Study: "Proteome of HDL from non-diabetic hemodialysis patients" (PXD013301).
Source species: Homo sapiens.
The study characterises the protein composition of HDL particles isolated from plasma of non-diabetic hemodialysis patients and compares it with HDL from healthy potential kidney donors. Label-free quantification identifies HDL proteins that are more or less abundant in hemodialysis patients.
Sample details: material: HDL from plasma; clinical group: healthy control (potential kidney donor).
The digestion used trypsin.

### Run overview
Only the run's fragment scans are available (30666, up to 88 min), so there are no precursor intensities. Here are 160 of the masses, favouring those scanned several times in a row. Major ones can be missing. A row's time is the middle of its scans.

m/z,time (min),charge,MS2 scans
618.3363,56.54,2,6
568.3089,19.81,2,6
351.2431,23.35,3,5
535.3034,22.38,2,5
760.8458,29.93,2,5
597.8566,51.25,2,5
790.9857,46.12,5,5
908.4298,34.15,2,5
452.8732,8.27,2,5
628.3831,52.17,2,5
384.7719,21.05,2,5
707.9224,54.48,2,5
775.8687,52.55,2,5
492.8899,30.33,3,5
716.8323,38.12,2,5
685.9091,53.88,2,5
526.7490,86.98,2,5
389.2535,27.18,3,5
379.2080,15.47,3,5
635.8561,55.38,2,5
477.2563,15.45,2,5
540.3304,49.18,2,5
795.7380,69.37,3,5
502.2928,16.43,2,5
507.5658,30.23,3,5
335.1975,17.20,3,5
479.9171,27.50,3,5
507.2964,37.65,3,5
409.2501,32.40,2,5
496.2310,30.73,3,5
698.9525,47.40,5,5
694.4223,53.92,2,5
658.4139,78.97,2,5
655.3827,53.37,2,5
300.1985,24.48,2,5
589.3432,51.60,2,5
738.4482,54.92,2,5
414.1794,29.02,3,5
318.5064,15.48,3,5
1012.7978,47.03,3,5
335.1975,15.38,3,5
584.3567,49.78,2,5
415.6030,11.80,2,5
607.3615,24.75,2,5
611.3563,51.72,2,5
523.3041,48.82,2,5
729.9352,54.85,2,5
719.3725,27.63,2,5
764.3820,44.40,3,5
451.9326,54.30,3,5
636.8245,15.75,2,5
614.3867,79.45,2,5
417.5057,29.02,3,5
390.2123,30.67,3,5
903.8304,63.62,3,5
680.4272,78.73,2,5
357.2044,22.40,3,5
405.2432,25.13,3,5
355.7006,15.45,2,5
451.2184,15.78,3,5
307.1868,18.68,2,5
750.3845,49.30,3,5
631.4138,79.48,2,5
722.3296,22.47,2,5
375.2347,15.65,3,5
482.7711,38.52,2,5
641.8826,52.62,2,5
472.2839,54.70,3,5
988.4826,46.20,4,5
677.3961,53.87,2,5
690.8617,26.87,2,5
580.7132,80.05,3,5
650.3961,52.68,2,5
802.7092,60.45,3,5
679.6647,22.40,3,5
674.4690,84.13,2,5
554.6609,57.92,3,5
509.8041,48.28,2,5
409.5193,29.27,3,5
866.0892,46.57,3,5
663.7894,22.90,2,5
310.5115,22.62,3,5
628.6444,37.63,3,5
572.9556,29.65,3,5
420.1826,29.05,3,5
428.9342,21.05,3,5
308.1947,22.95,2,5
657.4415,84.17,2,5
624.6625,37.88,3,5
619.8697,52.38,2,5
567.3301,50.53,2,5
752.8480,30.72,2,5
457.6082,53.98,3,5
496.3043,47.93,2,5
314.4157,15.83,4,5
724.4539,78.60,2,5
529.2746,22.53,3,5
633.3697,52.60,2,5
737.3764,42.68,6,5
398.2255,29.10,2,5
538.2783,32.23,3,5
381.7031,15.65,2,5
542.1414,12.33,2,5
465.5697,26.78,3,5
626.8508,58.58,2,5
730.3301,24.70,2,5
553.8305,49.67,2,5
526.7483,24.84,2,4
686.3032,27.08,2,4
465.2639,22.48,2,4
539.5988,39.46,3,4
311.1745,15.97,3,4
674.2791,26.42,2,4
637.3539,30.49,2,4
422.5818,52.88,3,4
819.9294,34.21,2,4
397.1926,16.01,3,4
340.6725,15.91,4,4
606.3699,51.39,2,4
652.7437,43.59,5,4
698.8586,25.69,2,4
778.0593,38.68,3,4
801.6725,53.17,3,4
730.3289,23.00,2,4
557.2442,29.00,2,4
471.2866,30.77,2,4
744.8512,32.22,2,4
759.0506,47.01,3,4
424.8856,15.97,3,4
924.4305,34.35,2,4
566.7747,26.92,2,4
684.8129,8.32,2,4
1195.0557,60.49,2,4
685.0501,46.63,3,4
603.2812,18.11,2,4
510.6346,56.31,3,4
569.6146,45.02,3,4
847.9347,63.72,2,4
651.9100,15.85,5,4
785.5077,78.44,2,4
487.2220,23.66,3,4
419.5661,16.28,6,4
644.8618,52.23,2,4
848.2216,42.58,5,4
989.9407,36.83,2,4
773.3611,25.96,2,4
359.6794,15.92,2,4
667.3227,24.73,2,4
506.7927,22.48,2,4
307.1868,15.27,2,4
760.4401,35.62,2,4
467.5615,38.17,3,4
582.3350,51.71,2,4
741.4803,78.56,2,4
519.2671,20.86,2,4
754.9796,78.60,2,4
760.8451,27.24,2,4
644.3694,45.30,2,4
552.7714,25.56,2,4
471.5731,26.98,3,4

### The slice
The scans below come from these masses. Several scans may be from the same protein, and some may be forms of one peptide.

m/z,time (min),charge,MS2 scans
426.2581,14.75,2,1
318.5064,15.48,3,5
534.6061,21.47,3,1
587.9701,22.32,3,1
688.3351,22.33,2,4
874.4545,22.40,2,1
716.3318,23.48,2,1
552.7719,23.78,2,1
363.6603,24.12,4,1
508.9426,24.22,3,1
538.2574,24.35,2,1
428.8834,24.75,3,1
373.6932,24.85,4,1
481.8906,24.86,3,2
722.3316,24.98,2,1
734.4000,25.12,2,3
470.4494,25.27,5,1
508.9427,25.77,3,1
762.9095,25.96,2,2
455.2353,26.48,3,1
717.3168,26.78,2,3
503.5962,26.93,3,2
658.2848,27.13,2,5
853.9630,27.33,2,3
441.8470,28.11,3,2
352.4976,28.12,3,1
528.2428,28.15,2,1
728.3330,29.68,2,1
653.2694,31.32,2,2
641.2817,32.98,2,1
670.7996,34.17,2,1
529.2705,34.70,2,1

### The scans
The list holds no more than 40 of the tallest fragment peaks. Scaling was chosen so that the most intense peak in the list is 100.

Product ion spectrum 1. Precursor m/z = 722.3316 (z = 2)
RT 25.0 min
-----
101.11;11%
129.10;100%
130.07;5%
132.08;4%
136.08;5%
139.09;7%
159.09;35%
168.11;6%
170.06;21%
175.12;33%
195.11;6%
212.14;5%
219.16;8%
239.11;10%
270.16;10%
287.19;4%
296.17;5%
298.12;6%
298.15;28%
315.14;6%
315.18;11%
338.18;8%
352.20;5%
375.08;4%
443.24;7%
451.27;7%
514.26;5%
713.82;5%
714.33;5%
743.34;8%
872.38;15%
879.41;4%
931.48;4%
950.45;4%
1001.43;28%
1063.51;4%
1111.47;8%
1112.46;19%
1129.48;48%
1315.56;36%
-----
Annotation:
  175.12 y_1 +R
  338.18 y_2 +Y
  451.27 y_3 +L
  743.34 y_5 +M(+31.99)E
  872.38 y_6 +E
  1001.43 y_7 +E
  1129.48 y_8 +Q
  1315.56 y_9 +W
  315.18 b_2 +KW
  443.24 b_3 +Q
  1111.47 y_8-H2O
  1112.46 y_8-NH3
  298.15 b_2-NH3
  101.11 a_1
  287.19 a_2
  713.82 prec-NH3(2+)
  315.14 internal-WQ
  136.08 immonium Y
  159.09 immonium W
Proposed sequence: KWQEEM(+31.99)ELYR
Assignment confidence: highly likely, 90%
Source protein: Apolipoprotein A-I (APOA1, P02647)

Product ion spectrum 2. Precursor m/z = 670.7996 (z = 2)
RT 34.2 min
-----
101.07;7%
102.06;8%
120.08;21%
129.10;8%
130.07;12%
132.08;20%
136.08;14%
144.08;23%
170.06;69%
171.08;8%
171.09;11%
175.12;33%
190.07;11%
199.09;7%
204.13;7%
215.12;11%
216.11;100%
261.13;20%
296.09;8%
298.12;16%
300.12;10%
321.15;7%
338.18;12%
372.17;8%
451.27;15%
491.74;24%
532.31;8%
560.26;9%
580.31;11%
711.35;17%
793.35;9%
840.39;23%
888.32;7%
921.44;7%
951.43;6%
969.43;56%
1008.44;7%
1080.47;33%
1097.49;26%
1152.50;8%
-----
Compared with scan 1, the neutral mass is about 103.06 Da lighter. The peaks in common include that scan's y_1, y_2 and y_3.
Annotation:
  175.12 y_1 +R
  338.18 y_2 +Y
  451.27 y_3 +L
  580.31 y_4 +E
  711.35 y_5 +M
  840.39 y_6 +E
  969.43 y_7 +E
  1097.49 y_8 +Q
  372.17 b_2 +(+57.02)-WQ
  321.15 y_2-NH3
  951.43 y_7-H2O
  1080.47 y_8-NH3
  216.11 a_1
  101.07 immonium Q
  102.06 immonium E
  136.08 immonium Y
Proposed sequence: (+57.02)-WQEEMELYR
Assignment confidence: highly likely, 90%
Source protein: Apolipoprotein A-I (APOA1, P02647)

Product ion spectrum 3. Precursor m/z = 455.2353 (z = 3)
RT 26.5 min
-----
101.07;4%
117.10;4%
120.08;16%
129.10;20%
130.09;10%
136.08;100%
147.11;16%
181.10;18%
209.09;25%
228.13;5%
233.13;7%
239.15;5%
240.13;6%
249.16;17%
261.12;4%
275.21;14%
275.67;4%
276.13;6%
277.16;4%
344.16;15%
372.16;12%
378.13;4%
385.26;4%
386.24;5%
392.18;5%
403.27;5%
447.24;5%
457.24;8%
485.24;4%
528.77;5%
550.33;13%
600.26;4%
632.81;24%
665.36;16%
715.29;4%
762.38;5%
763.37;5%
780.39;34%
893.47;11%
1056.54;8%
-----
Annotation:
  147.11 y_1 +K
  275.21 y_2 +K
  403.27 y_3 +Q
  550.33 y_4 +F
  275.67 y_4(2+)
  665.36 y_5 +D
  780.39 y_6 +D
  893.47 y_7 +L
  447.24 y_7(2+)
  1056.54 y_8 +Y
  528.77 y_8(2+)
  632.81 y_10(2+) +Q(-17.03)P
  129.10 y_1-H2O
  130.09 y_1-NH3
  385.26 y_3-H2O
  386.24 y_3-NH3
  762.38 y_6-H2O
  763.37 y_6-NH3
  181.10 internal-Q(-17.03)P-CO
  209.09 internal-Q(-17.03)P
  233.13 internal-PY-CO
  249.16 internal-YL-CO
  261.12 internal-PY
  276.13 internal-FQ
  277.16 internal-YL
  372.16 internal-Q(-17.03)PY
  378.13 internal-DDF
  392.18 internal-YLD
  485.24 internal-Q(-17.03)PYL
  101.07 immonium Q
  120.08 immonium F
  136.08 immonium Y
Proposed sequence: VQ(-17.03)PYLDDFQKK
Assignment confidence: about even, 45%
Alternative assignments: another sequence or form - about even, 55%
Source protein: Apolipoprotein A-I (APOA1, P02647), if the peptide is right

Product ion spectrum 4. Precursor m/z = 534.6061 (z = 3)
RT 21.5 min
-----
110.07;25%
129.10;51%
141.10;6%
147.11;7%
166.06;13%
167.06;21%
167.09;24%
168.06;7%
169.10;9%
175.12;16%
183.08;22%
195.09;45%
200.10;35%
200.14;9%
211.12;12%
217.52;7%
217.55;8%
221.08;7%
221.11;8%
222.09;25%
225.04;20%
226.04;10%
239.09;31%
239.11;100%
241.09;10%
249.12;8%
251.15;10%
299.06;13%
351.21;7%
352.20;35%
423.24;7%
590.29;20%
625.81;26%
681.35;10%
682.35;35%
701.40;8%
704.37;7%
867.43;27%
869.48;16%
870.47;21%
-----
Annotation:
  175.12 y_1 +R
  701.40 y_5
  351.21 y_5(2+)
  590.29 y_9(2+)
  625.81 y_10(2+) +A
  682.35 y_11(2+) +L
  239.11 b_2 +TH
  352.20 b_3 +L
  423.24 b_4 +A
  221.11 b_2-H2O
  211.12 a_2
  110.07 immonium H
Proposed sequence: THLAP(+15.99)YSDELRQR
Assignment confidence: less likely, 35%
Alternative assignments: another sequence or form - more likely than not, 65%
Source protein: Apolipoprotein A-I (APOA1, P02647), if the peptide is right

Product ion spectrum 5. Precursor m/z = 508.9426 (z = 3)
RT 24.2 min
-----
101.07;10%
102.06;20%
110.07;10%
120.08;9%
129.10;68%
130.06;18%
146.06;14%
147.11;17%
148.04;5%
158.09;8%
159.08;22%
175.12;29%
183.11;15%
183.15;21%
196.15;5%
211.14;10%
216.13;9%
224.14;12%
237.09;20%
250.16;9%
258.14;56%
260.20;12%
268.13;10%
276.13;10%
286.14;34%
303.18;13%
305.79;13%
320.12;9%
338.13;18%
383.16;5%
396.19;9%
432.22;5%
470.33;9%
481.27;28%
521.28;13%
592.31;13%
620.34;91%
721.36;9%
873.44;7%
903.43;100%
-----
Annotation:
  175.12 y_1 +R
  303.18 y_3 +GA
  432.22 y_4 +E
  873.44 y_8
  620.34 y_11(2+) +PLR
  286.14 b_2 +(+57.02)-VE
  158.09 y_1-NH3
  268.13 b_2-H2O
  129.10 a_1
  258.14 a_2
  183.15 internal-PL-CO
  211.14 internal-PL
  101.07 immonium Q
  102.06 immonium E
Proposed sequence: (+57.02)-VEPLRAELQEGAR
Assignment confidence: less likely, 25%
Alternative assignments: VE(+57.02)PLRAELQEGAR - less likely, 15%; another sequence or form - about even, 60%
Source protein: Apolipoprotein A-I (APOA1, P02647), if the peptide is right

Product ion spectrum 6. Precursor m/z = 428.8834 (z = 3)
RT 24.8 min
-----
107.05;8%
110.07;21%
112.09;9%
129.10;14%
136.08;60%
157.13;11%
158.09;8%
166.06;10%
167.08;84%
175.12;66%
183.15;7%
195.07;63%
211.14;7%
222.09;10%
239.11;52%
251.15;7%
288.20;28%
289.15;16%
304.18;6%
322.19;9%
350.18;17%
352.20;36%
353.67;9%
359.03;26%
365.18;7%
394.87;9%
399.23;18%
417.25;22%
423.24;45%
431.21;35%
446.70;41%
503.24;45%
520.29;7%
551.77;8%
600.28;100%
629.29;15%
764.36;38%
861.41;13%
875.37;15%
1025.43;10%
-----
Annotation:
  175.12 y_1 +R
  289.15 y_4(2+) +MRD
  353.67 y_5(2+) +E
  446.70 y_7(2+) +GE
  503.24 y_8(2+) +L
  551.77 y_9(2+) +P
  158.09 y_1-NH3
  875.37 y_7-NH3
  112.09 immonium R-NH3
Proposed sequence: LS(-18.01)PLGEEMRDR
Assignment confidence: highly likely, 85%
Alternative assignments: another sequence or form - less likely, 15%
Source protein: Apolipoprotein A-I (APOA1, P02647)

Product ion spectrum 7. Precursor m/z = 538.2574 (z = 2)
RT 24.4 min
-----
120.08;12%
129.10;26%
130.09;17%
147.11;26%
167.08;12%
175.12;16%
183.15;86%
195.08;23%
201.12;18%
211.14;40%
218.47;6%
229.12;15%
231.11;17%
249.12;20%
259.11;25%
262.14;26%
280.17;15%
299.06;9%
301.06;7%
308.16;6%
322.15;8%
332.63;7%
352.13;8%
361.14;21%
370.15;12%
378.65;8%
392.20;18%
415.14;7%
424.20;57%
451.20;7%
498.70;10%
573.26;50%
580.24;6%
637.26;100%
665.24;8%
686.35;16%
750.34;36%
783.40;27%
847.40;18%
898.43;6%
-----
Annotation:
  175.12 y_1 +R
  322.15 y_2 +M(+15.99)
  451.20 y_3 +E
  580.24 y_4 +E
  637.26 y_5 +G
  750.34 y_6 +L
  847.40 y_7 +P
  424.20 y_7(2+)
  229.12 b_2 +LS(+27.99)
  573.26 y_5-CH4SO
  686.35 y_6-CH4SO
  783.40 y_7-CH4SO
  392.20 y_7-CH4SO(2+)
  898.43 y_8-CH4SO
  308.16 b_3-H2O
  201.12 a_2
Proposed sequence: LS(+27.99)PLGEEM(+15.99)R
Assignment confidence: about even, 50%
Alternative assignments: (+27.99)-LSPLGEEM(+15.99)R - less likely, 35%
Source protein: Apolipoprotein A-I (APOA1, P02647)

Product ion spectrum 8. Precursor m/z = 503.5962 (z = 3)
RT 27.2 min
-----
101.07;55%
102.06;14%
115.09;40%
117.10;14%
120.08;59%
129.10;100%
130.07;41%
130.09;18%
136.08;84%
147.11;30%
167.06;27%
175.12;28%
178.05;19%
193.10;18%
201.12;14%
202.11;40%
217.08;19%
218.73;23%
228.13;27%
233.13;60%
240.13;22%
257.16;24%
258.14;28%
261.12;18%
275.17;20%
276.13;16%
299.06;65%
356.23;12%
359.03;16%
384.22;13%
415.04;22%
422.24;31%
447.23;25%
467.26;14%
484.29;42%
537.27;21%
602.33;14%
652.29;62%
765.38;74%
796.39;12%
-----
Annotation:
  147.11 y_1 +K
  275.17 y_2 +Q
  422.24 y_3 +F
  537.27 y_4 +D
  652.29 y_5 +D
  765.38 y_6 +L
  257.16 b_2 +(+57.02)-AK
  356.23 b_3 +V
  484.29 b_4 +Q
  129.10 y_1-H2O
  130.09 y_1-NH3
  258.14 y_2-NH3
  240.13 b_2-NH3
  467.26 b_4-NH3
  101.07 a_1
  228.13 internal-VQ
  233.13 internal-PY-CO
  261.12 internal-PY
  276.13 internal-FQ
  120.08 immonium F
  136.08 immonium Y
Proposed sequence: (+57.02)-AKVQPYLDDFQK
Assignment confidence: about even, 50%
Alternative assignments: AK(+57.02)VQPYLDDFQK - less likely, 20%; another sequence or form - less likely, 30%
Source protein: Apolipoprotein A-I (APOA1, P02647), if the peptide is right

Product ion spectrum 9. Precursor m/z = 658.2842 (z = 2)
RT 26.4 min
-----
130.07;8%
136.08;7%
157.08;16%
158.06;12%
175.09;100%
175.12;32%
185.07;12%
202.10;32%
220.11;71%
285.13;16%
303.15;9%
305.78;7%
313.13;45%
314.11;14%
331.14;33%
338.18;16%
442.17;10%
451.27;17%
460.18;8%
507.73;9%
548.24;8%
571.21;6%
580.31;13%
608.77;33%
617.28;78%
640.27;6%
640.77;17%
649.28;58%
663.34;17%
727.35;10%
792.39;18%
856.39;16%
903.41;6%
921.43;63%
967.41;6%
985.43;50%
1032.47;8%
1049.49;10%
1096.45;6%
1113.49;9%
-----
Relative to scan 2, the neutral mass is about 25.03 Da lighter. Recurring here: that scan's y_1, y_2, y_3 and y_4.
Annotation:
  175.12 y_1 +R
  338.18 y_2 +Y
  451.27 y_3 +L
  580.31 y_4 +E
  727.35 y_5 +M(+15.99)
  856.39 y_6 +E
  985.43 y_7 +E
  1113.49 y_8 +Q
  331.14 b_2 +W(+15.99)Q
  460.18 b_3 +E
  663.34 y_5-CH4SO
  792.39 y_6-CH4SO
  921.43 y_7-CH4SO
  1049.49 y_8-CH4SO
  1096.45 y_8-NH3
  548.24 y_8-H2O(2+)
  313.13 b_2-H2O
  314.11 b_2-NH3
  442.17 b_3-H2O
  571.21 b_4-H2O
  175.09 a_1
  303.15 a_2
  649.28 prec-H2O(2+)
  136.08 immonium Y
Proposed sequence: W(+15.99)QEEM(+15.99)ELYR
Assignment confidence: highly likely, 90%
Source protein: Apolipoprotein A-I (APOA1, P02647)

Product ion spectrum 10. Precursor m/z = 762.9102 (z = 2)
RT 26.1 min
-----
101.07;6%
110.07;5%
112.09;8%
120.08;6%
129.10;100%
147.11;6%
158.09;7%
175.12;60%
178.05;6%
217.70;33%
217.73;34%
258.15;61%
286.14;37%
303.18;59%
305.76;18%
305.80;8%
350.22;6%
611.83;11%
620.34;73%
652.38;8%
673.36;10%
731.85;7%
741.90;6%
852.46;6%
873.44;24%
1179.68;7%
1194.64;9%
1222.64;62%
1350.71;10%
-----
Annotation:
  175.12 y_1 +R
  303.18 y_3 +GA
  673.36 y_6 +LQE
  873.44 y_8 +AE
  620.34 y_11(2+) +PLR
  286.14 b_2 +(+57.02)-VE
  652.38 b_5 +PLR
  852.46 b_7 +AE
  1222.64 b_10 +LQE
  611.83 b_10(2+)
  1350.71 b_12 +GA
  158.09 y_1-NH3
  129.10 a_1
  258.15 a_2
  101.07 immonium Q
  112.09 immonium R-NH3
Proposed sequence: (+57.02)-VEPLRAELQEGAR
Assignment confidence: less likely, 25%
Alternative assignments: VE(+57.02)PLRAELQEGAR - less likely, 15%; another sequence or form - about even, 60%
Source protein: Apolipoprotein A-I (APOA1, P02647), if the peptide is right

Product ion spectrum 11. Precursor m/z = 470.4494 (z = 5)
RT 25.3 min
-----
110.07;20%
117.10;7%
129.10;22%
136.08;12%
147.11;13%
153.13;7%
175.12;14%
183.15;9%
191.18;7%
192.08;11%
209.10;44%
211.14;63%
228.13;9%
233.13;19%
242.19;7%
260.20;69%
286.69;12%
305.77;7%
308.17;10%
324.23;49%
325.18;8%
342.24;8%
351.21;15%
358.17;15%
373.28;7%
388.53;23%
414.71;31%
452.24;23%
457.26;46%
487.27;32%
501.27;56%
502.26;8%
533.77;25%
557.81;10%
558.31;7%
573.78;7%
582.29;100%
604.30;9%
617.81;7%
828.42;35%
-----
Annotation:
  175.12 y_1 +R
  286.69 y_4(2+) +LRQ
  351.21 y_5(2+) +E
  452.24 y_7(2+) +SD
  533.77 y_8(2+) +Y
  582.29 y_9(2+) +P
  388.53 y_9(3+)
  617.81 y_10(2+) +A
  209.10 b_2 +AH
  308.17 b_3 +V
  501.27 b_9(2+)
  557.81 b_10(2+) +L
  573.78 y_9-NH3(2+)
  110.07 immonium H
  136.08 immonium Y
Proposed sequence: AHVDALRTHLAPYSDELRQR
Assignment confidence: almost certain, 99%
Source protein: Apolipoprotein A-I (APOA1, P02647)

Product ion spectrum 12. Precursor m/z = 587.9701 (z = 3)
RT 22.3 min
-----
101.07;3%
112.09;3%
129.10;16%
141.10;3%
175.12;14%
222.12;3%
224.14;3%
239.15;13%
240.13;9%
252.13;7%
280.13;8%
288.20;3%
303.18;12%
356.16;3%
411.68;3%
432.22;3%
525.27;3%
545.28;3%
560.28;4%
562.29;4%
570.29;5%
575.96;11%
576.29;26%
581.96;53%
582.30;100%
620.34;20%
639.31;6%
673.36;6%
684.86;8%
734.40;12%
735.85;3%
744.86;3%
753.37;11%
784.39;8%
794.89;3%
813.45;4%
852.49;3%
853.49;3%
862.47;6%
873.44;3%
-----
Annotation:
  175.12 y_1 +R
  303.18 y_3 +GA
  432.22 y_4 +E
  560.28 y_5 +Q
  673.36 y_6 +L
  873.44 y_8 +AE
  620.34 y_11(2+) +PLR
  753.37 y_13(2+) +VE(+37.95)
  545.28 y_14(3+) +K
  784.39 y_7-H2O
  744.86 y_13-NH3(2+)
  239.15 b_2-H2O
  240.13 b_2-NH3
  101.07 a_1
  581.96 prec-H2O(3+)
  582.30 prec-NH3(3+)
  112.09 immonium R-NH3
Proposed sequence: QKVEPLRAELQEGAR with a calcium ion in place of two protons (+37.947 Da) (unlocalised)
Assignment confidence: highly likely, 90%
Source protein: Apolipoprotein A-I (APOA1, P02647)

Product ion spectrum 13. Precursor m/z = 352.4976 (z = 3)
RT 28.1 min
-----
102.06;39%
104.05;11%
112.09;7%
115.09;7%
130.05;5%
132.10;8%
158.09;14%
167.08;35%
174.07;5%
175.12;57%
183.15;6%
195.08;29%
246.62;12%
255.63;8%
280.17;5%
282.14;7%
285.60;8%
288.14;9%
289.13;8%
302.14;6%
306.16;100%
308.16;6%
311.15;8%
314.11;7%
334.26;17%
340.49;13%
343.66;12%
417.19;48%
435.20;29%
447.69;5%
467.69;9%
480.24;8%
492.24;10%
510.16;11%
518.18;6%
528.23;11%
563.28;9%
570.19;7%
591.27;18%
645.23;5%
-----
Annotation:
  175.12 y_1 +R
  306.16 y_2 +M
  435.20 y_3 +E
  645.23 y_5 +GE(+23.96)
  158.09 y_1-NH3
  289.13 y_2-NH3
  417.19 y_3-H2O
  570.19 y_4-H2O
  285.60 y_4-H2O(2+)
  314.11 y_5-H2O(2+)
  280.17 b_3-H2O
  102.06 immonium E
  104.05 immonium M
  112.09 immonium R-NH3
Proposed sequence: LSPLGEEMR with an aluminium ion in place of three protons (+23.958 Da) (unlocalised)
Assignment confidence: highly likely, 90%
Source protein: Apolipoprotein A-I (APOA1, P02647)

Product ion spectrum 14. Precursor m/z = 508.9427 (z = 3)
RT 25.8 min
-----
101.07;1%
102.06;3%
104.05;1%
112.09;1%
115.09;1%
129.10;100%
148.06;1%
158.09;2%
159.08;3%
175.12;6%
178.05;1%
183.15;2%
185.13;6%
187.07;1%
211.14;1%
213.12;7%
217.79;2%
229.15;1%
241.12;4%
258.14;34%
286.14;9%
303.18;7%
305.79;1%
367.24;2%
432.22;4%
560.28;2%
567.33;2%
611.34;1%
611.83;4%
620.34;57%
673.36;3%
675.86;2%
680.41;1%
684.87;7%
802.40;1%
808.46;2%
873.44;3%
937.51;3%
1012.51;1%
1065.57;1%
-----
Relative to scan 12, the neutral mass is about 237.08 Da lighter. Shared peaks include that scan's y_1, y_3, y_4, y_5, y_6, y_8 and y_11(2+).
Annotation:
  175.12 y_1 +R
  303.18 y_3 +GA
  432.22 y_4 +E
  560.28 y_5 +Q
  673.36 y_6 +L
  802.40 y_7 +E
  873.44 y_8 +A
  620.34 y_11(2+) +PLR
  684.87 y_12(2+) +E
  286.14 b_2 +(+57.02)-VE
  675.86 b_12(2+)
  158.09 y_1-NH3
  1012.51 y_9-NH3
  611.34 y_11-H2O(2+)
  129.10 a_1
  258.14 a_2
  159.08 internal-EG-CO
  183.15 internal-PL-CO
  187.07 internal-EG
  211.14 internal-PL
  367.24 internal-PLR
  567.33 internal-PLRAE
  680.41 internal-PLRAEL
  101.07 immonium Q
  102.06 immonium E
  112.09 immonium R-NH3
Proposed sequence: (+57.02)-VEPLRAELQEGAR
Assignment confidence: highly likely, 85%
Alternative assignments: another sequence or form - less likely, 15%
Source protein: Apolipoprotein A-I (APOA1, P02647)

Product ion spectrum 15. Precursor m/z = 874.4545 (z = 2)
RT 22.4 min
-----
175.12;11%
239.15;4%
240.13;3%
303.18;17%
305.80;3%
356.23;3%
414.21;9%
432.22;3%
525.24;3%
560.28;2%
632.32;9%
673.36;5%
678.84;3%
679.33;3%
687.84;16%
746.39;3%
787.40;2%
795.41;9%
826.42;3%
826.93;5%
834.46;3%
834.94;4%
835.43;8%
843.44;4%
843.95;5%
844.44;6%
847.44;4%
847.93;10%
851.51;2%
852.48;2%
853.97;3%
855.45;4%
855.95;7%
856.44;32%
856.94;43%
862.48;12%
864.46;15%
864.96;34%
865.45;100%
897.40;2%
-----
Against scan 12, the neutral mass is about 13.99 Da lighter. The peaks in common include scan 12's y_1, y_3, y_4, y_5 and y_6. Moved by the same mass, divided by the ion's charge: scan 12's y_13(2+) to 746.39.
Annotation:
  175.12 y_1 +R
  303.18 y_3 +GA
  432.22 y_4 +E
  560.28 y_5 +Q
  673.36 y_6 +L
  897.40 y_8 +AE(+23.96)
  632.32 y_11(2+) +PLR
  746.39 y_13(2+) +VE
  356.23 b_3 +QKV
  851.51 b_7
  787.40 b_14(2+)
  414.21 y_4-H2O
  687.84 y_12-H2O(2+)
  239.15 b_2-H2O
  240.13 b_2-NH3
  865.45 prec-H2O(2+)
Proposed sequence: QKVEPLRAELQEGAR and an aluminium ion in place of three protons (+23.958 Da), position not fixed by the fragments
Assignment confidence: highly likely, 90%
Source protein: Apolipoprotein A-I (APOA1, P02647)

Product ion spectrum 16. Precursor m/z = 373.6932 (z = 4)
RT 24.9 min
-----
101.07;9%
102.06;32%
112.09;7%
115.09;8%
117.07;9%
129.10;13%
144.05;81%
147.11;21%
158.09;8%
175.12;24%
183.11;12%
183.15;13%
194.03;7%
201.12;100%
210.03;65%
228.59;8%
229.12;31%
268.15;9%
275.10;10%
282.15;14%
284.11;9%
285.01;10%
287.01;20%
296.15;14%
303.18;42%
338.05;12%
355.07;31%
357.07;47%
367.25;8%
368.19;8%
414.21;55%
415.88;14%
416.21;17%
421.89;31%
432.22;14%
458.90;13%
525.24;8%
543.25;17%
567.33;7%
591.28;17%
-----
Annotation:
  175.12 y_1 +R
  303.18 y_3 +GA
  228.59 y_4(2+) +E(+23.96)
  421.89 y_11(3+)
  229.12 b_2 +VE
  158.09 y_1-NH3
  284.11 y_5-NH3(2+)
  201.12 a_2
  367.25 internal-PLR
  101.07 immonium Q
  102.06 immonium E
  112.09 immonium R-NH3
Proposed sequence: VEPLRAELQEGAR + an aluminium ion in place of three protons (+23.958 Da) (site open)
Assignment confidence: about even, 40%
Alternative assignments: another sequence or form - about even, 60%
Source protein: Apolipoprotein A-I (APOA1, P02647), if the peptide is right

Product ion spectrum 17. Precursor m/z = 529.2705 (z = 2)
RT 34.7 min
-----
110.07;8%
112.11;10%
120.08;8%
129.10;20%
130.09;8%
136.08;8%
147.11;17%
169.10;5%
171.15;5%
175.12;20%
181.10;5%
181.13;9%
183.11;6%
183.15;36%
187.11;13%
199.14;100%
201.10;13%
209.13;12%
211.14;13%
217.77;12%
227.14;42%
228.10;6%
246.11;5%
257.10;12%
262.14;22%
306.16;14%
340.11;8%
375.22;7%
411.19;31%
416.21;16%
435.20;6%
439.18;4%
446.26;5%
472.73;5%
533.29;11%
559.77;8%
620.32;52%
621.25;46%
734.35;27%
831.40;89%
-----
Relative to scan 13, this peptide measures about 2.06 Da heavier. Shared peaks include scan 13's y_1, y_2 and y_3.
Annotation:
  175.12 y_1 +R
  306.16 y_2 +M
  435.20 y_3 +E
  621.25 y_5 +GE
  734.35 y_6 +L
  831.40 y_7 +P
  416.21 y_7(2+)
  227.14 b_2 +(+26.02)-LS
  209.13 b_2-H2O
  112.11 a_1
  199.14 a_2
  183.15 internal-PL-CO
  211.14 internal-PL
Proposed sequence: (+26.02)-LSPLGEEMR
Assignment confidence: about even, 60%
Alternative assignments: another sequence or form - about even, 40%
Source protein: Apolipoprotein A-I (APOA1, P02647), if the peptide is right

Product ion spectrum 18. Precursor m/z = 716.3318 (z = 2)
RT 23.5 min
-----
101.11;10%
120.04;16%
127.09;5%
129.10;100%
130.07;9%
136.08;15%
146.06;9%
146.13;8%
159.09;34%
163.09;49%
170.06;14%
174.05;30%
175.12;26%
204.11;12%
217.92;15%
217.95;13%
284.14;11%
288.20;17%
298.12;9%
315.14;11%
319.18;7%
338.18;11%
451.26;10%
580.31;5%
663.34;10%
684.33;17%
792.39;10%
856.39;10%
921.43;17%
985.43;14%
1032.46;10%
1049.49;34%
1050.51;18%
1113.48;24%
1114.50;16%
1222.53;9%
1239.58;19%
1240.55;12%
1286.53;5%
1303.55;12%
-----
Relative to scan 9, this peptide measures about 116.10 Da heavier. Recurring here: scan 9's y_1, y_2, y_3, y_4, y_6, y_7 and y_8.
Annotation:
  175.12 y_1 +R
  338.18 y_2 +Y
  451.26 y_3 +L
  580.31 y_4 +E
  856.39 y_6 +EM(+15.99)
  985.43 y_7 +E
  1113.48 y_8 +Q
  1303.55 y_9 +W(+3.99)
  319.18 b_2 +KW(+3.99)
  792.39 y_6-CH4SO
  921.43 y_7-CH4SO
  1049.49 y_8-CH4SO
  1286.53 y_9-NH3
  101.11 a_1
  684.33 prec-CH4SO(2+)
  136.08 immonium Y
  159.09 immonium W
Proposed sequence: KW(+3.99)QEEM(+15.99)ELYR
Assignment confidence: highly likely, 90%
Source protein: Apolipoprotein A-I (APOA1, P02647)

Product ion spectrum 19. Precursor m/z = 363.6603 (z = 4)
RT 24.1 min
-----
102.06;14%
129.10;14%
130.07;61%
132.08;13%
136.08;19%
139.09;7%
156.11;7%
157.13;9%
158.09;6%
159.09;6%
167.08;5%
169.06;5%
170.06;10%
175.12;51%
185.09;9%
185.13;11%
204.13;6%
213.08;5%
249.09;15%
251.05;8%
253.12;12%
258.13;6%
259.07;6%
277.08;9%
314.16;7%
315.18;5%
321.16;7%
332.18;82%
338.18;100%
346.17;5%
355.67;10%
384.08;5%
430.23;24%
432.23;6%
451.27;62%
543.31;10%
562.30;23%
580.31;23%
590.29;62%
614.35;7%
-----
Against scan 18, this peptide measures about 19.96 Da heavier. The peaks in common include that scan's y_1, y_2, y_3 and y_4.
Annotation:
  175.12 y_1 +R
  338.18 y_2 +Y
  451.27 y_3 +L
  580.31 y_4 +E
  315.18 b_2 +KW
  158.09 b_2(2+)
  321.16 y_2-NH3
  562.30 y_4-H2O
  355.67 y_5-NH3(2+)
  249.09 internal-EM(+15.99)-CO
  259.07 internal-EM(+15.99)-H2O
  277.08 internal-EM(+15.99)
  102.06 immonium E
  136.08 immonium Y
  159.09 immonium W
Proposed sequence: KWQEEM(+15.99)ELYR with an aluminium ion in place of three protons (+23.958 Da) (unlocalised)
Assignment confidence: more likely than not, 75%
Alternative assignments: KW(+15.99)QEEMELYR plus an aluminium ion in place of three protons (+23.958 Da), site not determined - less likely, 15%
Source protein: Apolipoprotein A-I (APOA1, P02647)

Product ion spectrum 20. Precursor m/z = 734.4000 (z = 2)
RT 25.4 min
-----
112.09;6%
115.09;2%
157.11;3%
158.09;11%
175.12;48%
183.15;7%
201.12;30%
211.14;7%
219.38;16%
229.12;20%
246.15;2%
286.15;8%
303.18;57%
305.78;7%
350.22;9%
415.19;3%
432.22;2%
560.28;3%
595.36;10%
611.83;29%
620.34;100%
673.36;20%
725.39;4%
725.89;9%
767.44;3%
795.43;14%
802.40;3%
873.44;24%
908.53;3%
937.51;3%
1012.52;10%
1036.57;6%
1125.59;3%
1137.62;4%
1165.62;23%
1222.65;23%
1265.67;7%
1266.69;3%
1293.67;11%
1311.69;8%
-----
Against scan 14, this peptide measures about 57.02 Da lighter. The peaks in common include that scan's y_1, y_3, y_4, y_5, y_6, y_7, y_8 and y_11(2+). Moved by the same mass: scan 14's b_2 to 229.12.
Annotation:
  175.12 y_1 +R
  246.15 y_2 +A
  303.18 y_3 +G
  432.22 y_4 +E
  560.28 y_5 +Q
  673.36 y_6 +L
  802.40 y_7 +E
  873.44 y_8 +A
  620.34 y_11(2+) +PLR
  229.12 b_2 +VE
  595.36 b_5 +PLR
  795.43 b_7 +AE
  908.53 b_8 +L
  1036.57 b_9 +Q
  1165.62 b_10 +E
  1222.65 b_11 +G
  611.83 b_11(2+)
  1293.67 b_12 +A
  157.11 y_1-H2O
  158.09 y_1-NH3
  286.15 y_3-NH3
  415.19 y_4-NH3
  1012.52 y_9-NH3
  1125.59 y_10-NH3
  201.12 a_2
  767.44 a_7
  1137.62 a_10
  725.39 prec-H2O(2+)
  725.89 prec-NH3(2+)
  183.15 internal-PL-CO
  211.14 internal-PL
  112.09 immonium R-NH3
Proposed sequence: VEPLRAELQEGAR
Assignment confidence: almost certain, 99%
Source protein: Apolipoprotein A-I (APOA1, P02647)

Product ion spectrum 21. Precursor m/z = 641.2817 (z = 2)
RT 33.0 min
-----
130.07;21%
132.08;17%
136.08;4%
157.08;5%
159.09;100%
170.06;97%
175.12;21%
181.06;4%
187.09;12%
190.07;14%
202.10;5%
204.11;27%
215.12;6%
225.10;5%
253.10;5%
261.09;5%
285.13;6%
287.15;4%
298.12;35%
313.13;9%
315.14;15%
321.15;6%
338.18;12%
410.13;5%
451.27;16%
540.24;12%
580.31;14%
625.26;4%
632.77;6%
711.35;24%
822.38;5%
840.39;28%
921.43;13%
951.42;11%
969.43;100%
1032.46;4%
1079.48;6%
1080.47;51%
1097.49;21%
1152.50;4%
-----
Against scan 9, this peptide measures about 34.01 Da lighter. Recurring here: scan 9's y_1, y_2, y_3 and y_4. Moved by the same mass: scan 9's y_6 to 822.38, y_7 to 951.42, y_8 to 1079.48.
Annotation:
  175.12 y_1 +R
  338.18 y_2 +Y
  451.27 y_3 +L
  580.31 y_4 +E
  711.35 y_5 +M
  822.38 y_6 +E(-18.01)
  951.42 y_7 +E
  1079.48 y_8 +Q
  540.24 y_8(2+)
  321.15 y_2-NH3
  313.13 b_2-H2O
  632.77 prec-NH3(2+)
  136.08 immonium Y
  159.09 immonium W
Proposed sequence: W(+15.99)QEE(-18.01)MELYR
Assignment confidence: more likely than not, 70%
Alternative assignments: WQEE(-18.01)M(+15.99)ELYR - less likely, 10%; WQE(-18.01)EM(+15.99)ELYR - less likely, 10%
Source protein: Apolipoprotein A-I (APOA1, P02647)

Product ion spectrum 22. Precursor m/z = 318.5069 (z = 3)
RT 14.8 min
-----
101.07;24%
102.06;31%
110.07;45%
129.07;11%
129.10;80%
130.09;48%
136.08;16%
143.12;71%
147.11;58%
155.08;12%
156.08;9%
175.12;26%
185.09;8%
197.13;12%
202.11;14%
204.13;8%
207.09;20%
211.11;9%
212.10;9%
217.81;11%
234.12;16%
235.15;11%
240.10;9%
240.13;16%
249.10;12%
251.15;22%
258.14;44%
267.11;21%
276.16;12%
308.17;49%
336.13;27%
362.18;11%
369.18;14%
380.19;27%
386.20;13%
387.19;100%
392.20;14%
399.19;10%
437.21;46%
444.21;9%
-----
Annotation:
  147.11 y_1 +K
  276.16 y_2 +E
  308.17 b_2 +(+57.02)-LH
  437.21 b_3 +E
  129.10 y_1-H2O
  130.09 y_1-NH3
  258.14 y_2-H2O
  386.20 y_3-H2O
  387.19 y_3-NH3
  143.12 a_1
  249.10 internal-HE-H2O
  267.11 internal-HE
  362.18 internal-HEL-H2O
  380.19 internal-HEL
  101.07 immonium Q
  102.06 immonium E
  110.07 immonium H
Proposed sequence: (+57.02)-LHELQEK
Assignment confidence: about even, 45%
Alternative assignments: LHE(+57.02)LQEK - less likely, 20%; LH(+57.02)ELQEK - less likely, 5%; another sequence or form - less likely, 30%
Source protein: Apolipoprotein A-I (APOA1, P02647), if the peptide is right

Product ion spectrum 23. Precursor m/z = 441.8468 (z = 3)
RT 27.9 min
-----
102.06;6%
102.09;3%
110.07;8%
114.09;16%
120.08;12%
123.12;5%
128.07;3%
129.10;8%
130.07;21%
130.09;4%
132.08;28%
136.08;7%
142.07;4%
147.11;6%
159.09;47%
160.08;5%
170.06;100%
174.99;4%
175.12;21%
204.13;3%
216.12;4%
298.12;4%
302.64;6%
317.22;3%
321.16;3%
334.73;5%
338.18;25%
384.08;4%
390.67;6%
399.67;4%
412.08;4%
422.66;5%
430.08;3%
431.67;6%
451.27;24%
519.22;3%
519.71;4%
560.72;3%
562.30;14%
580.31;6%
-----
Against scan 9, this peptide measures about 7.96 Da heavier. Recurring here: scan 9's y_1, y_2, y_3 and y_4.
Annotation:
  175.12 y_1 +R
  338.18 y_2 +Y
  451.27 y_3 +L
  580.31 y_4 +E
  321.16 y_2-NH3
  562.30 y_4-H2O
  560.72 y_8-NH3(2+)
  298.12 b_2-NH3
  412.08 internal-E(+23.96)EM(+15.99)-H2O
  430.08 internal-E(+23.96)EM(+15.99)
  102.06 immonium E
  136.08 immonium Y
  159.09 immonium W
Proposed sequence: WQEEM(+15.99)ELYR + an aluminium ion in place of three protons (+23.958 Da) (site open)
Assignment confidence: highly likely, 90%
Source protein: Apolipoprotein A-I (APOA1, P02647)

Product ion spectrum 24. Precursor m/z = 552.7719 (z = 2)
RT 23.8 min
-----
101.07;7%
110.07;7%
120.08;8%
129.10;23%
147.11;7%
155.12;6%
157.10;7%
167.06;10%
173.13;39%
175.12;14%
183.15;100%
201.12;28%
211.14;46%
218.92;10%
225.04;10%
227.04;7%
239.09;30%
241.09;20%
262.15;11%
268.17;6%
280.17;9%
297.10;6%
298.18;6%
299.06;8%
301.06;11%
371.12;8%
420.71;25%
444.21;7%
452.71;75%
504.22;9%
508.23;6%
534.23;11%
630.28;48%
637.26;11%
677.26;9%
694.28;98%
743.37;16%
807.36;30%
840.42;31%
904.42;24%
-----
Annotation:
  175.12 y_1 +R
  637.26 y_4 +EE(+57.02)M(+15.99)
  694.28 y_5 +G
  807.36 y_6 +L
  904.42 y_7 +P
  452.71 y_7(2+)
  201.12 b_2 +LS
  298.18 b_3 +P
  630.28 y_5-CH4SO
  677.26 y_5-NH3
  743.37 y_6-CH4SO
  840.42 y_7-CH4SO
  420.71 y_7-CH4SO(2+)
  280.17 b_3-H2O
  173.13 a_2
  183.15 internal-PL-CO
  211.14 internal-PL
  268.17 internal-PLG
Proposed sequence: LSPLGEE(+57.02)M(+15.99)R
Assignment confidence: about even, 60%
Alternative assignments: LSPLGE(+57.02)EM(+15.99)R - less likely, 15%; another sequence or form - less likely, 25%
Source protein: Apolipoprotein A-I (APOA1, P02647), if the peptide is right

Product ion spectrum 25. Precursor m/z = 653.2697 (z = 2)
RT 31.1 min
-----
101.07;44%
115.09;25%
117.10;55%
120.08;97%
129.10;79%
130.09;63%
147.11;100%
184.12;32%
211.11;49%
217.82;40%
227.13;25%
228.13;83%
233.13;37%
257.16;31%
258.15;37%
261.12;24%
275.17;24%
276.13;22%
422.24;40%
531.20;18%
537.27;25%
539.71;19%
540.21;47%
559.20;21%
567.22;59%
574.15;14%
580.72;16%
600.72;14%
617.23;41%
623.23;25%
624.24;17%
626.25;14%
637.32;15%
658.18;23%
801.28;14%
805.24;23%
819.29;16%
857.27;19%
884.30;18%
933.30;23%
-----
Annotation:
  147.11 y_1 +K
  275.17 y_2 +Q
  422.24 y_3 +F
  537.27 y_4 +D
  539.71 y_8(2+)
  228.13 b_2 +VQ
  884.30 b_7
  129.10 y_1-H2O
  130.09 y_1-NH3
  257.16 y_2-H2O
  258.15 y_2-NH3
  531.20 y_8-NH3(2+)
  211.11 b_2-NH3
  233.13 internal-PY-CO
  261.12 internal-PY
  276.13 internal-FQ
  101.07 immonium Q
  120.08 immonium F
Proposed sequence: VQPYLDDFQK with an iron(III) ion in place of three protons (+52.911 Da); the site is not settled
Assignment confidence: highly likely, 90%
Source protein: Apolipoprotein A-I (APOA1, P02647)

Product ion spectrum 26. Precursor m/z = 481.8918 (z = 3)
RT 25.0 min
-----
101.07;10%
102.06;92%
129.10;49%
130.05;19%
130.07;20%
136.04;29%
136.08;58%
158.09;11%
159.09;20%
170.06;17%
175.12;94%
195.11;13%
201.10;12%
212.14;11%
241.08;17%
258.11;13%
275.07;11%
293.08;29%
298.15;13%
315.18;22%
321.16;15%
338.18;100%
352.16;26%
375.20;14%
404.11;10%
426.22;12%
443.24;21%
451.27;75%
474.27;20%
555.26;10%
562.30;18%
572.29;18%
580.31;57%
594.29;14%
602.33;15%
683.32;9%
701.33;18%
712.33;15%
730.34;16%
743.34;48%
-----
Same neutral mass as scan 1, in a different charge state and at about the same time. The peaks in common include scan 1's b_2, b_3, y_1, y_2, y_3 and y_5.
Annotation:
  175.12 y_1 +R
  338.18 y_2 +Y
  451.27 y_3 +L
  580.31 y_4 +E
  743.34 y_5 +M(+31.99)
  315.18 b_2 +KW
  158.09 b_2(2+)
  443.24 b_3 +Q
  572.29 b_4 +E
  701.33 b_5 +E
  321.16 y_2-NH3
  562.30 y_4-H2O
  298.15 b_2-NH3
  426.22 b_3-NH3
  555.26 b_4-NH3
  683.32 b_5-H2O
  258.11 internal-QE
  275.07 internal-EM(+31.99)-H2O
  293.08 internal-EM(+31.99)
  101.07 immonium Q
  102.06 immonium E
  136.08 immonium Y
  159.09 immonium W
Proposed sequence: KWQEEM(+31.99)ELYR
Assignment confidence: highly likely, 90%
Source protein: Apolipoprotein A-I (APOA1, P02647)

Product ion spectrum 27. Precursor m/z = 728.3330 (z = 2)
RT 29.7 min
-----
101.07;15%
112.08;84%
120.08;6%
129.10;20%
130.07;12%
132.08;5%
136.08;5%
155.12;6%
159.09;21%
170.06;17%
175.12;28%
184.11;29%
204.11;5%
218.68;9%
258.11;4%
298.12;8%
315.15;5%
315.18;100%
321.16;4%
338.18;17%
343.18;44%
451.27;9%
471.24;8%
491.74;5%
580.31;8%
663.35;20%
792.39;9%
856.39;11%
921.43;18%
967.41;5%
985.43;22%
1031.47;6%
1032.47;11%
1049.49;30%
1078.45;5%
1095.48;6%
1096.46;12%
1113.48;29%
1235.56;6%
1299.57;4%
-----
Against scan 18, the neutral mass is about 24.00 Da heavier. Recurring here: scan 18's y_1, y_2, y_3, y_4, y_6, y_7 and y_8. Shifted by that mass: scan 18's b_2 to 343.18.
Annotation:
  175.12 y_1 +R
  338.18 y_2 +Y
  451.27 y_3 +L
  580.31 y_4 +E
  856.39 y_6 +EM(+15.99)
  985.43 y_7 +E
  1113.48 y_8 +Q
  1299.57 y_9 +W
  343.18 b_2 +K(+27.99)W
  471.24 b_3 +Q
  321.16 y_2-NH3
  663.35 y_5-CH4SO
  792.39 y_6-CH4SO
  921.43 y_7-CH4SO
  967.41 y_7-H2O
  1049.49 y_8-CH4SO
  1095.48 y_8-H2O
  1096.46 y_8-NH3
  1235.56 y_9-CH4SO
  129.10 a_1
  315.18 a_2
  258.11 internal-QE
  315.15 internal-WQ
  101.07 immonium Q
  136.08 immonium Y
  159.09 immonium W
Proposed sequence: K(+27.99)WQEEM(+15.99)ELYR
Assignment confidence: highly likely, 90%
Source protein: Apolipoprotein A-I (APOA1, P02647)

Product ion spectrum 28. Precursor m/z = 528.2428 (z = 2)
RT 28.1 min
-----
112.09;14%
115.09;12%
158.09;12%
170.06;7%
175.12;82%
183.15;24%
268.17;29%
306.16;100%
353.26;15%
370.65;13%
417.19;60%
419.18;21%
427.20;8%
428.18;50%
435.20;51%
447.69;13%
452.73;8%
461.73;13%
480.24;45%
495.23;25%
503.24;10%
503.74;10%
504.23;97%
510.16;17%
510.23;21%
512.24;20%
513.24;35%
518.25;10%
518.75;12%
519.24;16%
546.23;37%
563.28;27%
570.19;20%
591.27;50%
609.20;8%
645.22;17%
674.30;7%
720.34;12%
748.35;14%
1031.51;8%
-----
Same neutral mass as scan 13, in a different charge state and at about the same time. The peaks in common include that scan's y_1, y_2, y_3 and y_5.
Annotation:
  175.12 y_1 +R
  306.16 y_2 +M
  435.20 y_3 +E
  645.22 y_5 +GE(+23.96)
  428.18 y_7(2+) +PL
  158.09 y_1-NH3
  417.19 y_3-H2O
  570.19 y_4-H2O
  370.65 y_6-H2O(2+)
  419.18 y_7-H2O(2+)
  519.24 prec-H2O(2+)
  268.17 internal-PLG
  112.09 immonium R-NH3
Proposed sequence: LSPLGEEMR + an aluminium ion in place of three protons (+23.958 Da) (site open)
Assignment confidence: highly likely, 90%
Source protein: Apolipoprotein A-I (APOA1, P02647)

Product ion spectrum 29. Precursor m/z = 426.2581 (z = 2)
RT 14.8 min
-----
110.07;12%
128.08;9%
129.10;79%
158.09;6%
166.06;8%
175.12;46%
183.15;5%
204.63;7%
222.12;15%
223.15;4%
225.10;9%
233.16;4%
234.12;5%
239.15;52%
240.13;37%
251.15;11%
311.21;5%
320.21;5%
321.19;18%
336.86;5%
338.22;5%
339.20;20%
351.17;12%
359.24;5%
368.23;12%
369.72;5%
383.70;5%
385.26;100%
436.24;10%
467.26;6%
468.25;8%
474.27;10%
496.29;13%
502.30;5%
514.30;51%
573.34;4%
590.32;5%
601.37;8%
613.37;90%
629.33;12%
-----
Annotation: nothing assigned
Proposed sequence: none found

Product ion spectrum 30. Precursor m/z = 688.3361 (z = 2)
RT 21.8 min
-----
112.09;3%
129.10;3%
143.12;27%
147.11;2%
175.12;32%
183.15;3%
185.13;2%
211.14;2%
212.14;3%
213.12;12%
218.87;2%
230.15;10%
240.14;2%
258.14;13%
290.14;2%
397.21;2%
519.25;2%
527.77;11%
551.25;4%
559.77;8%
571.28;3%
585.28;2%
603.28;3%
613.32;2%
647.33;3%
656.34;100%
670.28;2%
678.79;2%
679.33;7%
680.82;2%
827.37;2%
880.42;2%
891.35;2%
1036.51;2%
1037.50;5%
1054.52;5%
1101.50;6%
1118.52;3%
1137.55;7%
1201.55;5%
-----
Annotation:
  175.12 y_1 +R
  290.14 y_2 +D
  1118.52 y_9
  559.77 y_9(2+)
  603.28 y_10(2+) +S
  258.14 b_2 +(+57.02)-LS
  1201.55 b_10
  1054.52 y_9-CH4SO
  1101.50 y_9-NH3
  527.77 y_9-CH4SO(2+)
  551.25 y_9-NH3(2+)
  571.28 y_10-CH4SO(2+)
  240.14 b_2-H2O
  1137.55 b_10-CH4SO
  143.12 a_1
  230.15 a_2
  656.34 prec-CH4SO(2+)
  679.33 prec-H2O(2+)
  183.15 internal-PL-CO
  211.14 internal-PL
  397.21 internal-PLGE
  112.09 immonium R-NH3
Proposed sequence: (+57.02)-LSPLGEEM(+15.99)RDR
Assignment confidence: about even, 40%
Alternative assignments: another sequence or form - about even, 60%
Source protein: Apolipoprotein A-I (APOA1, P02647), if the peptide is right

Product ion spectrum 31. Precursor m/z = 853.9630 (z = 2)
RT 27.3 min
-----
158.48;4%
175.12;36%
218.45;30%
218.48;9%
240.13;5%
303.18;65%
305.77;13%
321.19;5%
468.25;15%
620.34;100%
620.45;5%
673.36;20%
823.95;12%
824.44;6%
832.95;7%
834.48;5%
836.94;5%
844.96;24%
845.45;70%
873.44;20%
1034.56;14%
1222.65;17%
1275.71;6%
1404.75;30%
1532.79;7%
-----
Compared with scan 15, this peptide measures about 40.98 Da lighter. The peaks in common include that scan's y_1, y_3 and y_6.
Annotation:
  175.12 y_1 +R
  303.18 y_3 +GA
  673.36 y_6 +LQE
  873.44 y_8 +AE
  620.34 y_11(2+) +PLR
  240.13 b_2 +(-17.03)-QK
  468.25 b_4 +VE
  834.48 b_7 +PLR
  1034.56 b_9 +AE
  1275.71 b_11 +LQ
  1404.75 b_12 +E
  1532.79 b_14 +GA
  1222.65 y_11-NH3
  321.19 b_3-H2O
  844.96 prec-H2O(2+)
  845.45 prec-NH3(2+)
Proposed sequence: (-17.03)-QKVEPLRAELQEGAR
Assignment confidence: almost certain, 99%
Source protein: Apolipoprotein A-I (APOA1, P02647)

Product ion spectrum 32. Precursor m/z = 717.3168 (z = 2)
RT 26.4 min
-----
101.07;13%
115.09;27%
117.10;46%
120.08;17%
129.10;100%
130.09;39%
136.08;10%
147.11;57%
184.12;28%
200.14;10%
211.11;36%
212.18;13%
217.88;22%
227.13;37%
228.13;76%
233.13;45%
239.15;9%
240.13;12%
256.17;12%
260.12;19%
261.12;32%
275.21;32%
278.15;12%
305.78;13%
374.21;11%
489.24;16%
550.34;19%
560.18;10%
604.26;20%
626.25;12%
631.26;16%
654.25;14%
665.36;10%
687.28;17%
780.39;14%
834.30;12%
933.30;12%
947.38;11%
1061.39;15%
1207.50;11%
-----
Annotation: nothing assigned
Proposed sequence: not identified

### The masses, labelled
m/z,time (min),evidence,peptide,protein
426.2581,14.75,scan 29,unlabelled,-
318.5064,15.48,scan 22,(+57.02)-LHELQEK (only a guess),"APOA1, if the peptide is right"
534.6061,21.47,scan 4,THLAP(+15.99)YSDELRQR (only a guess),"APOA1, if the peptide is right"
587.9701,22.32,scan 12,QKVEPLRAELQEGAR with a calcium ion in place of two protons (+37.947 Da) (unlocalised),APOA1
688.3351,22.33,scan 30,(+57.02)-LSPLGEEM(+15.99)RDR (only a guess),"APOA1, if the peptide is right"
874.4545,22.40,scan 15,"QKVEPLRAELQEGAR, carrying an aluminium ion in place of three protons (+23.958 Da) at an undetermined site",APOA1
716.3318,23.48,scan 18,KW(+3.99)QEEM(+15.99)ELYR,APOA1
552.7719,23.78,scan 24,LSPLGEE(+57.02)M(+15.99)R (uncertain),"APOA1, if the peptide is right"
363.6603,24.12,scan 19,KWQEEM(+15.99)ELYR with an aluminium ion in place of three protons (+23.958 Da); the site is not settled (site uncertain),APOA1
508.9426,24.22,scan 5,(+57.02)-VEPLRAELQEGAR (only a guess),"APOA1, if the peptide is right"
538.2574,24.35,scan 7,LS(+27.99)PLGEEM(+15.99)R (site uncertain),APOA1
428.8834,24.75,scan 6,LS(-18.01)PLGEEMRDR,APOA1
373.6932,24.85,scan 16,VEPLRAELQEGAR with an aluminium ion in place of three protons (+23.958 Da); the site is not settled (only a guess),"APOA1, if the peptide is right"
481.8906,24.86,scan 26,KWQEEM(+31.99)ELYR,APOA1
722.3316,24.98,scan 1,KWQEEM(+31.99)ELYR,APOA1
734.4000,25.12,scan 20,VEPLRAELQEGAR,APOA1
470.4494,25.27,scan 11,AHVDALRTHLAPYSDELRQR,APOA1
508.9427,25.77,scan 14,(+57.02)-VEPLRAELQEGAR,APOA1
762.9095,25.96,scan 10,(+57.02)-VEPLRAELQEGAR (only a guess),"APOA1, if the peptide is right"
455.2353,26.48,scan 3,VQ(-17.03)PYLDDFQKK (only a guess),"APOA1, if the peptide is right"
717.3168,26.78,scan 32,unlabelled,-
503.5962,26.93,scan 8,(+57.02)-AKVQPYLDDFQK (uncertain),"APOA1, if the peptide is right"
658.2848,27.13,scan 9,W(+15.99)QEEM(+15.99)ELYR,APOA1
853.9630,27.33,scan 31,(-17.03)-QKVEPLRAELQEGAR,APOA1
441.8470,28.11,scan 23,"WQEEM(+15.99)ELYR plus an aluminium ion in place of three protons (+23.958 Da), site not determined",APOA1
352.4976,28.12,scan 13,LSPLGEEMR with an aluminium ion in place of three protons (+23.958 Da) (unlocalised),APOA1
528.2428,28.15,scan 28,LSPLGEEMR with an aluminium ion in place of three protons (+23.958 Da) (unlocalised),APOA1
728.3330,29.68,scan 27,K(+27.99)WQEEM(+15.99)ELYR,APOA1
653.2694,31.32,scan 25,"VQPYLDDFQK, carrying an iron(III) ion in place of three protons (+52.911 Da) at an undetermined site",APOA1
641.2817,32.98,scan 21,W(+15.99)QEE(-18.01)MELYR (site uncertain),APOA1
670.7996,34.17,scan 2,(+57.02)-WQEEMELYR,APOA1
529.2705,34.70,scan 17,(+26.02)-LSPLGEEMR (uncertain),"APOA1, if the peptide is right"

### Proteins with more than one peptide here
- Scans 1, 2, 6, 7, 9, 11, 12, 13, 14, 15, 18, 19, 20, 21, 23, 25, 26, 27, 28 and 31: 8 peptides of Apolipoprotein A-I (APOA1, P02647). These scans cover residues 121-155, 165-175 and 178-197 of its 267 residues. Scans 3, 4, 5, 8, 10, 16, 17, 22, 24 and 30 may belong here too.